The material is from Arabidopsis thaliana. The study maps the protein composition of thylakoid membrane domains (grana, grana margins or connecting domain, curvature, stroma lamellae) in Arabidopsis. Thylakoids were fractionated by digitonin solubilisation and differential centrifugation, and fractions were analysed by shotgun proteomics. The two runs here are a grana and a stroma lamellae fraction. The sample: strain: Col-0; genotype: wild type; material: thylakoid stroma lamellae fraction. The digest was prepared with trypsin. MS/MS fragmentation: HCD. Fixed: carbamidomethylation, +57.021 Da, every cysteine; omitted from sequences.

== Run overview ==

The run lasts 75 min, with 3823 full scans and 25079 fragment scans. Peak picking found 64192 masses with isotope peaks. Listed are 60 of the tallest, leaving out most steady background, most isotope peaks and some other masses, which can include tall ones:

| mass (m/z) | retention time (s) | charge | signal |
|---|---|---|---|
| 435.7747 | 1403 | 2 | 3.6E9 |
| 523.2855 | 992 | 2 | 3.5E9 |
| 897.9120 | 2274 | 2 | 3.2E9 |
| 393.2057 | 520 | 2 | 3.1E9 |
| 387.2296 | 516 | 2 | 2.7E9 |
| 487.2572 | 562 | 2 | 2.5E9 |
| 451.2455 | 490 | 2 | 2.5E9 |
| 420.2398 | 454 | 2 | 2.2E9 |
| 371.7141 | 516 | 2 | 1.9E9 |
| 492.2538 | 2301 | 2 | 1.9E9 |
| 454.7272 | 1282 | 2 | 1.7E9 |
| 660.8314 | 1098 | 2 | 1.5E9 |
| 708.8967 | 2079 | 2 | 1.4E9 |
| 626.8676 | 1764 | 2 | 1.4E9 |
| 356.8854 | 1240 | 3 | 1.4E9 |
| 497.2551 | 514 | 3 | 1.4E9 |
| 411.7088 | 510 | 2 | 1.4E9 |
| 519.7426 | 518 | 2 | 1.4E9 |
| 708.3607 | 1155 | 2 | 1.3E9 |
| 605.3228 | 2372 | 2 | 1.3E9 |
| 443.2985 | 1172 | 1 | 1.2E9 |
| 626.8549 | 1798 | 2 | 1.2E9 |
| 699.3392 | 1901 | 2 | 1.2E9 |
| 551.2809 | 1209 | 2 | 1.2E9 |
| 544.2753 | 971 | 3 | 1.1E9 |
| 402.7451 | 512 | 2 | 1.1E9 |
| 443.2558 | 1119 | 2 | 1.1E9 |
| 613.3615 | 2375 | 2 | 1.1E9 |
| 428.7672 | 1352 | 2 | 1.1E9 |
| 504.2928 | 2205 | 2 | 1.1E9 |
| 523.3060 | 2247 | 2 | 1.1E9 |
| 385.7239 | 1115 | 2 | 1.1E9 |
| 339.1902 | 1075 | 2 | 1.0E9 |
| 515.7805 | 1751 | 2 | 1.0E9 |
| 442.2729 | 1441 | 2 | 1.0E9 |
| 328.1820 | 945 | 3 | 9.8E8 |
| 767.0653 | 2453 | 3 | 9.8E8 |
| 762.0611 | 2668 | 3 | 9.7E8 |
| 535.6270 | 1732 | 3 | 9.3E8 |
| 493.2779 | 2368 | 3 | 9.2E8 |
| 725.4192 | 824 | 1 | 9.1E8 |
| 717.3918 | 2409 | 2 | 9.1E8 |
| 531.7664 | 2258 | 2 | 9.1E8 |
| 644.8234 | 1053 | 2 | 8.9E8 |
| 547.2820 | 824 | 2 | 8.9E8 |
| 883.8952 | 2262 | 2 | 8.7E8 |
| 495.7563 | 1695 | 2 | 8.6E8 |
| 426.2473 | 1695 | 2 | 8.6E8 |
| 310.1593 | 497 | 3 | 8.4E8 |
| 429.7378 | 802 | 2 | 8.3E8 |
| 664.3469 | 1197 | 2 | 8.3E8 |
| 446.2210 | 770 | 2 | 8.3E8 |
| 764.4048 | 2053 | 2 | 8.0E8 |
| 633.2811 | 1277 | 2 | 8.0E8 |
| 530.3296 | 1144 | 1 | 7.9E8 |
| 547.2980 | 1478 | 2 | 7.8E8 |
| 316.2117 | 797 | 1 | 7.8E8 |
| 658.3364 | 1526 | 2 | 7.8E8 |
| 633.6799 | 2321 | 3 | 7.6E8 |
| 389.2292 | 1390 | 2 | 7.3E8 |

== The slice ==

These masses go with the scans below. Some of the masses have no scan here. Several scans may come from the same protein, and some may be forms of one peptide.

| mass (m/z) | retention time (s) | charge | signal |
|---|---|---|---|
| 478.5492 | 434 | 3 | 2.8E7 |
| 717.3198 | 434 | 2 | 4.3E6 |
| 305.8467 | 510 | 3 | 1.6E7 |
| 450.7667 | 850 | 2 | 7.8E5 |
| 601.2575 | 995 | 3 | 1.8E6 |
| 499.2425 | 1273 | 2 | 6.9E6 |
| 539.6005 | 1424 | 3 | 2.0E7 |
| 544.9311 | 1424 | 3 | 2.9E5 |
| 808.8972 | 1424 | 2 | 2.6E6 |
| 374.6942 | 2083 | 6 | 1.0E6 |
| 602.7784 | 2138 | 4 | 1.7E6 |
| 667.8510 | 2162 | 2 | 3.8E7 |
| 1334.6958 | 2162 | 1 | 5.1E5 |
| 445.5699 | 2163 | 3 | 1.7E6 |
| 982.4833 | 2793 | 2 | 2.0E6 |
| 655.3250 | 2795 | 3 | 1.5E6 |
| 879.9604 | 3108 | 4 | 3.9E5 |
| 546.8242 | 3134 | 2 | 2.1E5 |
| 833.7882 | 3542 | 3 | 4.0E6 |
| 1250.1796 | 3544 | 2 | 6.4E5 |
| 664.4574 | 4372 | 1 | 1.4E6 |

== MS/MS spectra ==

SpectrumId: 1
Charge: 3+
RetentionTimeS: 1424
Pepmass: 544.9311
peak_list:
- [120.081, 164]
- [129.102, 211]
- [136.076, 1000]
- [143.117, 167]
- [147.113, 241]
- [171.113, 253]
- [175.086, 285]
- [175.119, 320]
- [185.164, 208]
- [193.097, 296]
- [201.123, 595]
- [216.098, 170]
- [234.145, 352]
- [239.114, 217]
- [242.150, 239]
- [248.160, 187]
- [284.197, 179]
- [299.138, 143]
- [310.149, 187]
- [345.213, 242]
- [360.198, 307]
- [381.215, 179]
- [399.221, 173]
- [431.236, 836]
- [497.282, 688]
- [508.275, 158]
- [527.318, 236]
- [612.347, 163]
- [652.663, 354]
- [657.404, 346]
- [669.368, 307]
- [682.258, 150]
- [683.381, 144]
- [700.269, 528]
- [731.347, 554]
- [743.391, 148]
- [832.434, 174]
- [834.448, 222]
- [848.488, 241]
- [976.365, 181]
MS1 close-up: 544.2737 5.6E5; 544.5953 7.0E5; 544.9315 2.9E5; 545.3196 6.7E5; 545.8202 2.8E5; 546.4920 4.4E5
Call: THACTEP(ox)YIIAANR (prob. 75%)
Protein: Lipoxygenase 2, chloroplastic (LOX2, P38418), if the peptide is right
Annotated peaks: {"136.08": "imm(Y)", "431.24": "y4", "700.27": "b6", "657.40": "y6", "175.12": "y1", "360.20": "y3", "239.11": "b2", "310.15": "b3", "682.26": "b6-H2O"}

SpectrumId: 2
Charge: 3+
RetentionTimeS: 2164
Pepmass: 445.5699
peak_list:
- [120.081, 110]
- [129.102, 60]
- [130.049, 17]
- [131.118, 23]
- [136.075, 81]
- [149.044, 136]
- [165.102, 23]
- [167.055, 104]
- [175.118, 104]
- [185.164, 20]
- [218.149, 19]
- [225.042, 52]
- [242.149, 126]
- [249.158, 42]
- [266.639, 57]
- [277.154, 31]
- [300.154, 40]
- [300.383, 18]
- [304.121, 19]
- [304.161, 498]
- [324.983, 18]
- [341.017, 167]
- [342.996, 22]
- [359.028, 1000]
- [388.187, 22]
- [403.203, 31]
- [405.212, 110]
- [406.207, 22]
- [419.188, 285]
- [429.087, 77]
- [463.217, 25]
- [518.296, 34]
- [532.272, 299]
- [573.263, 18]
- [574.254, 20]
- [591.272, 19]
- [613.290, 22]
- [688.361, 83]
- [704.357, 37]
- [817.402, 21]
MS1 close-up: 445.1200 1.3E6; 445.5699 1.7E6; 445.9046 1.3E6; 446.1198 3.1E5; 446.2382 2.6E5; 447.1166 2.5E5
Call: LQYLEGVIDER (prob. 99%)
Protein: Lipoxygenase 2, chloroplastic (LOX2, P38418)
Annotated peaks: {"304.16": "y2", "532.27": "y4", "419.19": "y3", "242.15": "b2", "405.21": "b3", "175.12": "y1", "688.36": "y6", "136.08": "imm(Y)", "266.64": "y4²⁺", "249.16": "int. YL-CO", "300.15": "int. LEG", "704.36": "b6", "518.30": "b4", "277.15": "int. YL", "463.22": "int. YLEG", "388.19": "b3-NH3", "817.40": "y7"}

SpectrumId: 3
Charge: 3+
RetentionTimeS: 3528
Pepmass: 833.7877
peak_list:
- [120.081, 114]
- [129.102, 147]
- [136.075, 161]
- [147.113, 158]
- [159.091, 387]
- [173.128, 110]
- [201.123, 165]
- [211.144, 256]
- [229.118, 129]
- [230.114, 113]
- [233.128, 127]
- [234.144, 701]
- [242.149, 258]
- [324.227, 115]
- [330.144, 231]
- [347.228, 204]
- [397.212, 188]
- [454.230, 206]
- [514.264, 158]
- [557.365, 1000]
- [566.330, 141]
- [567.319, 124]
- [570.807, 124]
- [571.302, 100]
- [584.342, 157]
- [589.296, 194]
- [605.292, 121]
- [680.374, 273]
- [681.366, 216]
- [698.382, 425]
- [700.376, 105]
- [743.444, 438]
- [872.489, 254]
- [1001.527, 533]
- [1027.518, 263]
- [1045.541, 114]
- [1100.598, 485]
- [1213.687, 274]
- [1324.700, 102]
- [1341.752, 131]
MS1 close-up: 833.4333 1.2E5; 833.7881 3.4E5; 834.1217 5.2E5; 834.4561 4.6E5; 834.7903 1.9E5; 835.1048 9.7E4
Call: QTLAGLNPYSIQLVEEWPLISK (prob. 99%)
Protein: Lipoxygenase 2, chloroplastic (LOX2, P38418)
Annotated peaks: {"557.37": "y5", "234.14": "y2", "1001.53": "y8", "1100.60": "y9", "743.44": "y6", "698.38": "b7", "159.09": "imm(W)", "1213.69": "y10", "680.37": "b7-H2O", "1027.52": "b10-H2O", "242.15": "int. IQ", "211.14": "int. PL", "872.49": "y7", "454.23": "b5-NH3", "347.23": "y3", "589.30": "int. PYSIQ", "397.21": "b4-NH3", "201.12": "int. SI", "136.08": "imm(Y)", "147.11": "y1", "584.34": "b6", "129.10": "y1-H2O", "566.33": "b6-H2O", "1341.75": "y11", "229.12": "int. VE", "567.32": "b6-NH3", "324.23": "int. PLI", "1045.54": "b10", "230.11": "b2", "173.13": "int. SI-CO", "1324.70": "y11-NH3"}

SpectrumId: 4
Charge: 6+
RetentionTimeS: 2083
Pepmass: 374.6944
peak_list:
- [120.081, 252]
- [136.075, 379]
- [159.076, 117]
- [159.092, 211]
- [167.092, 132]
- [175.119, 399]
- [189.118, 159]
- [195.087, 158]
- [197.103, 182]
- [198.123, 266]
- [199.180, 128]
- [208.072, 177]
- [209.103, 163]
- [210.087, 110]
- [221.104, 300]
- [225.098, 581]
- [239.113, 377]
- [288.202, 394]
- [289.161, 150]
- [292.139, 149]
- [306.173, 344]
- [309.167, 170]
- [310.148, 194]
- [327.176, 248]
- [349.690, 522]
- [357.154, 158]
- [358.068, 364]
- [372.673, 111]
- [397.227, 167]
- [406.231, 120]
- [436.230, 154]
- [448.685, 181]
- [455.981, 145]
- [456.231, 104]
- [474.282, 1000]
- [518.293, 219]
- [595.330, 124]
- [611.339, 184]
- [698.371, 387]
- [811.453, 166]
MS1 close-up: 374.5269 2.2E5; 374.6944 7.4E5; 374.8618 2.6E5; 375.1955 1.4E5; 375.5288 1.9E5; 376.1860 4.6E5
Call: THAISHDAGYHQLISHWLR at M+1 (prob. 99%)
Protein: Lipoxygenase 2, chloroplastic (LOX2, P38418)
Annotated peaks: {"474.28": "y3", "225.10": "int. SH", "349.69": "y5²⁺", "175.12": "y1", "288.20": "y2", "698.37": "y5", "136.08": "imm(Y)", "239.11": "b2", "306.17": "y4²⁺", "221.10": "b2-H2O", "518.29": "y8-NH3²⁺", "159.09": "imm(W)", "310.15": "b3", "611.34": "y4", "197.10": "int. SH-CO", "397.23": "y9³⁺", "811.45": "y6", "209.10": "int. HA", "292.14": "b3-H2O", "595.33": "y9²⁺", "406.23": "y6²⁺", "372.67": "b7-H2O²⁺"}

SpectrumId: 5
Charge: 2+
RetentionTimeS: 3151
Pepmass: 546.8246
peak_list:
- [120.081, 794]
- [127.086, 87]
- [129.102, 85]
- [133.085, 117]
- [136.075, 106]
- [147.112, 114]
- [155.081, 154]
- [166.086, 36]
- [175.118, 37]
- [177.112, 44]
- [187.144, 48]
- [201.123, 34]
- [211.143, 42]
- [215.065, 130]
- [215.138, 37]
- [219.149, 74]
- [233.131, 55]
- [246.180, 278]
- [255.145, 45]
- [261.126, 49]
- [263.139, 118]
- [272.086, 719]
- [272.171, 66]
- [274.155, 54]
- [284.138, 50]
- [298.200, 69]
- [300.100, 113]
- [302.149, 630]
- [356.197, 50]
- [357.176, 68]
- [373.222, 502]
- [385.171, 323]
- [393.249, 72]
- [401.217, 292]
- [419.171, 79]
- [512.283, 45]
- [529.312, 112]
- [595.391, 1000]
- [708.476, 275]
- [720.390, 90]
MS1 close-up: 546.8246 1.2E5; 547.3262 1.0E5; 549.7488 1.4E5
Call: (fo)-DAGLLPLLPR (prob. 85%)
Protein: Lipoxygenase 2, chloroplastic (LOX2, P38418)
Annotated peaks: {"595.39": "y5", "272.09": "b3", "385.17": "b4", "708.48": "y6", "215.07": "b2", "298.20": "y5²⁺", "357.18": "a4", "272.17": "y2", "255.15": "y2-NH3", "175.12": "y1"}

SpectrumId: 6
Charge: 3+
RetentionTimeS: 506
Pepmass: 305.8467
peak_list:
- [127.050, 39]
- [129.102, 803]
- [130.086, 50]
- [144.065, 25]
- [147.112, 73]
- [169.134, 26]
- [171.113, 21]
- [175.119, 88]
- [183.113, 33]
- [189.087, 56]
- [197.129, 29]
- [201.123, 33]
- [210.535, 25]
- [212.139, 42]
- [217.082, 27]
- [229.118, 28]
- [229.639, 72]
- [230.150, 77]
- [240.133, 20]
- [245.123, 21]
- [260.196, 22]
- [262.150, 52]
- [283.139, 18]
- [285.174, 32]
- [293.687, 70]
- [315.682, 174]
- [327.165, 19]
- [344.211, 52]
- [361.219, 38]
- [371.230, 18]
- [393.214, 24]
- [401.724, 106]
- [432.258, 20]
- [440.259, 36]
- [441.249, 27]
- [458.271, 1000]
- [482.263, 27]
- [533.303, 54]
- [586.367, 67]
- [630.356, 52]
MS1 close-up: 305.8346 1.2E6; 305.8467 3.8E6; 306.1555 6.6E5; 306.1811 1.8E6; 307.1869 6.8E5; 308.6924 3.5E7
Call: LDTKPVSR (prob. 99%)
Protein: Light-regulated protein 1, chloroplastic (LIR1, Q96500)
Annotated peaks: {"458.27": "y4", "401.72": "y7²⁺", "175.12": "y1", "230.15": "int. TK", "229.64": "y4²⁺", "293.69": "y5²⁺", "586.37": "y5", "189.09": "int. DT-CO", "344.21": "y6²⁺", "262.15": "y2", "212.14": "int. TK-H2O", "361.22": "y3", "440.26": "y4-H2O", "201.12": "a2", "285.17": "y5-NH3²⁺", "197.13": "int. PV", "229.12": "b2", "217.08": "int. DT", "441.25": "y4-NH3", "169.13": "int. PV-CO", "393.21": "y7-NH3²⁺", "245.12": "y2-NH3"}

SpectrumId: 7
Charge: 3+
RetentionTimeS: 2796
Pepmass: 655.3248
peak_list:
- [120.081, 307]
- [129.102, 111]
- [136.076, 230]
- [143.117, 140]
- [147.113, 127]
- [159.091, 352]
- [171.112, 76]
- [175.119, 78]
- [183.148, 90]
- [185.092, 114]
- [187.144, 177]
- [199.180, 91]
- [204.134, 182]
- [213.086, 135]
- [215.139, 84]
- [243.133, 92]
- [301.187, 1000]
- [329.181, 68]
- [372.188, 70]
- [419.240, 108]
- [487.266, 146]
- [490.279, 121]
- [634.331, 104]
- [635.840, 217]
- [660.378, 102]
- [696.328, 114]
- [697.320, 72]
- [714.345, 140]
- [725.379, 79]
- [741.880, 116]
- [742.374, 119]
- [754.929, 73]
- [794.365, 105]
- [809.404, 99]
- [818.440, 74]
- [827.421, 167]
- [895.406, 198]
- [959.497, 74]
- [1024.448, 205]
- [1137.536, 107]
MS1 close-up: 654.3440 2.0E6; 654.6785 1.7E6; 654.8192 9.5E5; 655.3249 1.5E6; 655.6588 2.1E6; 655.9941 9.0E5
Call: QSLVN(deam)GGGIIETCFWPGK (prob. 95%)
Protein: Lipoxygenase 2, chloroplastic (LOX2, P38418)
Annotated peaks: {"301.19": "y3", "159.09": "imm(W)", "120.08": "imm(F)", "1024.45": "y8", "895.41": "y7", "204.13": "y2", "827.42": "b9", "487.27": "y4", "714.35": "b8", "143.12": "int. GI-CO", "147.11": "y1", "696.33": "b8-H2O", "129.10": "y1-H2O", "1137.54": "y9", "794.37": "y6", "634.33": "y5", "809.40": "b9-H2O", "243.13": "int. IE", "215.14": "int. IE-CO", "171.11": "int. GI", "697.32": "b8-NH3", "329.18": "b3"}

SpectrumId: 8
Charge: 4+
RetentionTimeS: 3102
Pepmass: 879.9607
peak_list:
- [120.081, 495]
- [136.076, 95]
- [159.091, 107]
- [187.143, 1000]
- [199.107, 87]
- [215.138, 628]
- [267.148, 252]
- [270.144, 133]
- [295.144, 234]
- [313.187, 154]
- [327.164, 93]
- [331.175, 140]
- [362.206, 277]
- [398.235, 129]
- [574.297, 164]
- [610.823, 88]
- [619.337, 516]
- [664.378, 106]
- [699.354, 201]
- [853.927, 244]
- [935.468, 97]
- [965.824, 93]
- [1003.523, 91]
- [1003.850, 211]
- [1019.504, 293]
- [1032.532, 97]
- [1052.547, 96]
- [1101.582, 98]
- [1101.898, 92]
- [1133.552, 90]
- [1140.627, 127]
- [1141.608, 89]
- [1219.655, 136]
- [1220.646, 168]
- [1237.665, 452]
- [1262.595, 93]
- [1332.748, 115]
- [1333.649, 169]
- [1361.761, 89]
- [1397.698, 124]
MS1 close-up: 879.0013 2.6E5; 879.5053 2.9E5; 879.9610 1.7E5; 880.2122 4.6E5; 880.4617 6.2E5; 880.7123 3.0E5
Call: TLFFLSDDSTLRPVAIELTCPPNINKPQW(ox)K (prob. 35%)
Protein: Lipoxygenase 2, chloroplastic (LOX2, P38418), if the peptide is right
Annotated peaks: {"187.14": "a2", "215.14": "b2", "619.34": "y10²⁺", "120.08": "imm(F)", "1237.67": "y10", "362.21": "b3", "267.15": "int. FF-CO", "295.14": "int. FF", "1003.85": "y26³⁺ 13C", "699.35": "y11²⁺", "1220.65": "y10-NH3", "574.30": "y4", "331.18": "y2-H2O", "1140.63": "y9", "1397.70": "y11", "159.09": "imm(W)", "664.38": "int. PPNINK", "1052.55": "y27³⁺", "965.82": "y25³⁺", "1003.52": "y26³⁺", "610.82": "y10-NH3²⁺"}

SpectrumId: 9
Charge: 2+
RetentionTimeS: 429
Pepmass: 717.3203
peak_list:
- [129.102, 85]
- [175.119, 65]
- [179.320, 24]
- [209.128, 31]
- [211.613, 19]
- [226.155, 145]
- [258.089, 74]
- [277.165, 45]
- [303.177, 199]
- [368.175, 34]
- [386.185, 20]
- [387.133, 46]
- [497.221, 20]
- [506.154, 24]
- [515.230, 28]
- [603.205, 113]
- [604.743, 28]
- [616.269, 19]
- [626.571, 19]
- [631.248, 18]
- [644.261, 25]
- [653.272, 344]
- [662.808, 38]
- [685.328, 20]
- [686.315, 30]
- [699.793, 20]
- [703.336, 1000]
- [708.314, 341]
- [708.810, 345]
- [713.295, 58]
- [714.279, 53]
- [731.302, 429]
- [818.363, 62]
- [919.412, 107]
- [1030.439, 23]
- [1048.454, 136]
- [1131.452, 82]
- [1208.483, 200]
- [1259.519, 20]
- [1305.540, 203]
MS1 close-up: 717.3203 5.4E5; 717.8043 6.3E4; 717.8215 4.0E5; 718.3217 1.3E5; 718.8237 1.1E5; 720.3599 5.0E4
Call: KPCETDPSSEQR (prob. 99%)
Protein: Lipoxygenase 2, chloroplastic (LOX2, P38418)
Annotated peaks: {"703.34": "y6", "731.30": "b6", "708.81": "parent-NH3²⁺", "653.27": "y11²⁺", "708.31": "parent-H2O²⁺", "1305.54": "y11", "1208.48": "y10", "303.18": "y2", "226.16": "b2", "1048.45": "y9", "603.21": "int. PCETD", "919.41": "y8", "1131.45": "b10", "258.09": "int. PC", "175.12": "y1", "818.36": "y7", "713.30": "b6-H2O", "714.28": "b6-NH3", "387.13": "int. PCE", "368.18": "b3-H2O", "209.13": "b2-NH3", "686.32": "y6-NH3", "515.23": "b4", "604.74": "y10²⁺", "644.26": "y11-H2O²⁺", "506.15": "int. CETD", "1030.44": "y9-H2O", "1259.52": "b11", "685.33": "y6-H2O", "386.19": "b3", "497.22": "b4-H2O", "616.27": "b5"}

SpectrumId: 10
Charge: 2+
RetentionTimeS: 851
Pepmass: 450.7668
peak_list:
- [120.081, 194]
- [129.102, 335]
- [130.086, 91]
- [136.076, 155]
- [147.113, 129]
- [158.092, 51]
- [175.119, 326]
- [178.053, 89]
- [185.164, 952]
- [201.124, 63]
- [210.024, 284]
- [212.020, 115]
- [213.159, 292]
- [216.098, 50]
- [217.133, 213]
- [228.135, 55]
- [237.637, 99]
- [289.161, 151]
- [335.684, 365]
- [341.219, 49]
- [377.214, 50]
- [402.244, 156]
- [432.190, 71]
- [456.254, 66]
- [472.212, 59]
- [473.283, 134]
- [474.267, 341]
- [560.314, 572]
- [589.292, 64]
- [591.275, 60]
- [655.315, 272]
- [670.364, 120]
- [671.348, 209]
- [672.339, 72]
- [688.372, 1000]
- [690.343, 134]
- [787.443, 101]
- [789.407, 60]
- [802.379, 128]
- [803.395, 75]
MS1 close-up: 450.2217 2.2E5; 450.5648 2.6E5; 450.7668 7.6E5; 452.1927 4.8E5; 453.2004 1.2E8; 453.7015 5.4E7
Call: LVQSALNR (prob. 99%)
Protein: ABC transporter B family member 28 (ABCB28, Q8LPQ6)
Annotated peaks: {"688.37": "y6", "185.16": "a2", "560.31": "y5", "335.68": "y6-H2O²⁺", "175.12": "y1", "213.16": "b2", "671.35": "y6-NH3", "402.24": "y3", "289.16": "y2", "473.28": "y4", "670.36": "y6-H2O", "787.44": "y7", "456.25": "y4-NH3", "228.14": "int. VQ", "158.09": "y1-NH3", "216.10": "int. QS", "341.22": "b3"}

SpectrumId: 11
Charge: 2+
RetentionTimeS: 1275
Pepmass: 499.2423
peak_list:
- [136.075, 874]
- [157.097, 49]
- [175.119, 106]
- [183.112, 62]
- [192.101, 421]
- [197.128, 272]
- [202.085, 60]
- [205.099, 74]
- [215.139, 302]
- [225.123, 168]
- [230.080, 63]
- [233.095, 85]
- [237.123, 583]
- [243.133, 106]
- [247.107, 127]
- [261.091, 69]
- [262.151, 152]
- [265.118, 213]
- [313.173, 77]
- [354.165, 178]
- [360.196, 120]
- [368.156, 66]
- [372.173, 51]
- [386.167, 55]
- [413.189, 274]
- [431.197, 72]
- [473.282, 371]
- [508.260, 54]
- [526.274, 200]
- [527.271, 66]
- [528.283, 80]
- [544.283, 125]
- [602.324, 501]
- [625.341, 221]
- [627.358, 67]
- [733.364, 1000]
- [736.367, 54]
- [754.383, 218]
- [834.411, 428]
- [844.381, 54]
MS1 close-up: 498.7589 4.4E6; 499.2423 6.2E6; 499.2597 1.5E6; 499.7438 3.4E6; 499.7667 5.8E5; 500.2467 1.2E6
Call: YTMEINAR (prob. 99%)
Protein: Lipoxygenase 2, chloroplastic (LOX2, P38418)
Annotated peaks: {"733.36": "y6", "136.08": "imm(Y)", "237.12": "a2", "602.32": "y5", "834.41": "y7", "473.28": "y4", "215.14": "int. EI-CO", "265.12": "b2", "225.12": "int. EI-H2O", "247.11": "b2-H2O", "360.20": "y3", "175.12": "y1", "243.13": "int. EI", "233.10": "int. TM", "205.10": "int. TM-CO", "261.09": "int. ME"}

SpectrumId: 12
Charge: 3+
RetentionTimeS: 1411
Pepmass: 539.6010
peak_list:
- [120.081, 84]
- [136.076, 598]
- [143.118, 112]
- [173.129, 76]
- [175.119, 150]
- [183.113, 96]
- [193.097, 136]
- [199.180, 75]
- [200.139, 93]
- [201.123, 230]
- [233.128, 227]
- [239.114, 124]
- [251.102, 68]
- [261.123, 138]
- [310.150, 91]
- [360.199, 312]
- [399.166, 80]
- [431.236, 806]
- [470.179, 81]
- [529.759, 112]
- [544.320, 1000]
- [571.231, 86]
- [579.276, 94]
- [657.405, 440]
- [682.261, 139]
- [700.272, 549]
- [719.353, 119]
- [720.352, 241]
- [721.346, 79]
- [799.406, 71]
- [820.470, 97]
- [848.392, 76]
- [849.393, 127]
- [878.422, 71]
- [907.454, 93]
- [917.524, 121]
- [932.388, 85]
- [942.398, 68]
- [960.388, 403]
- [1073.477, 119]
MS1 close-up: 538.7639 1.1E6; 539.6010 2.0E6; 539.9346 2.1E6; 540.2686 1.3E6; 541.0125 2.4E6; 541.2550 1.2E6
Call: THACTEPYIIAANR (prob. 99%)
Protein: Lipoxygenase 2, chloroplastic (LOX2, P38418)
Annotated peaks: {"544.32": "y5", "431.24": "y4", "136.08": "imm(Y)", "700.27": "b6", "657.41": "y6", "960.39": "b8", "360.20": "y3", "233.13": "int. PY-CO", "175.12": "y1", "682.26": "b6-H2O", "261.12": "int. PY", "239.11": "b2", "917.52": "y8", "1073.48": "b9", "820.47": "y7", "310.15": "b3", "571.23": "b5", "932.39": "a8", "470.18": "b4", "399.17": "b7²⁺"}

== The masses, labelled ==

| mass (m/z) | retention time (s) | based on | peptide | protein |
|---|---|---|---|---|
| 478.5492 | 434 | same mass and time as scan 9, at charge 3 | KPCETDPSSEQR | LOX2 |
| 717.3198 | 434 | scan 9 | KPCETDPSSEQR | LOX2 |
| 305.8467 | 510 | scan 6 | LDTKPVSR | LIR1 |
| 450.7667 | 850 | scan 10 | LVQSALNR | ABCB28 |
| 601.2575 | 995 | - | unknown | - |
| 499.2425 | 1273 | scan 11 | YTMEINAR | LOX2 |
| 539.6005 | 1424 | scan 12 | THACTEPYIIAANR | LOX2 |
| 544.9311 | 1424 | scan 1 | THACTEP(ox)YIIAANR (uncertain) | LOX2, if the peptide is right |
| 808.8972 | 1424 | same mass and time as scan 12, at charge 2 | THACTEPYIIAANR | LOX2 |
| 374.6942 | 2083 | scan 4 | THAISHDAGYHQLISHWLR at M+1 | LOX2 |
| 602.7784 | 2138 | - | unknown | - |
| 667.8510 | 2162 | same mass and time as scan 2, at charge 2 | LQYLEGVIDER | LOX2 |
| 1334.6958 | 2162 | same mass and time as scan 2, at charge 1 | LQYLEGVIDER | LOX2 |
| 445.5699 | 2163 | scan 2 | LQYLEGVIDER | LOX2 |
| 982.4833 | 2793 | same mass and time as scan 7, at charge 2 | QSLVN(deam)GGGIIETCFWPGK | LOX2 |
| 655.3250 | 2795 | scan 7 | QSLVN(deam)GGGIIETCFWPGK | LOX2 |
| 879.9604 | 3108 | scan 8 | TLFFLSDDSTLRPVAIELTCPPNINKPQW(ox)K (only a guess) | LOX2, if the peptide is right |
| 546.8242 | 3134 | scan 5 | (fo)-DAGLLPLLPR | LOX2 |
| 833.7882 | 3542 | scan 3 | QTLAGLNPYSIQLVEEWPLISK | LOX2 |
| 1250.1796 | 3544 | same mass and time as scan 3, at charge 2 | QTLAGLNPYSIQLVEEWPLISK | LOX2 |
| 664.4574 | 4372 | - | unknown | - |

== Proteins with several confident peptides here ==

- Scans 2, 3, 4, 5, 7, 9, 11 and 12: 8 peptides of Lipoxygenase 2, chloroplastic (LOX2, P38418). These scans cover residues 279-290, 357-366, 403-424, 539-571, 589-596, 599-616 and 847-857 of its 896 residues. Scans 1 and 8 may belong here too.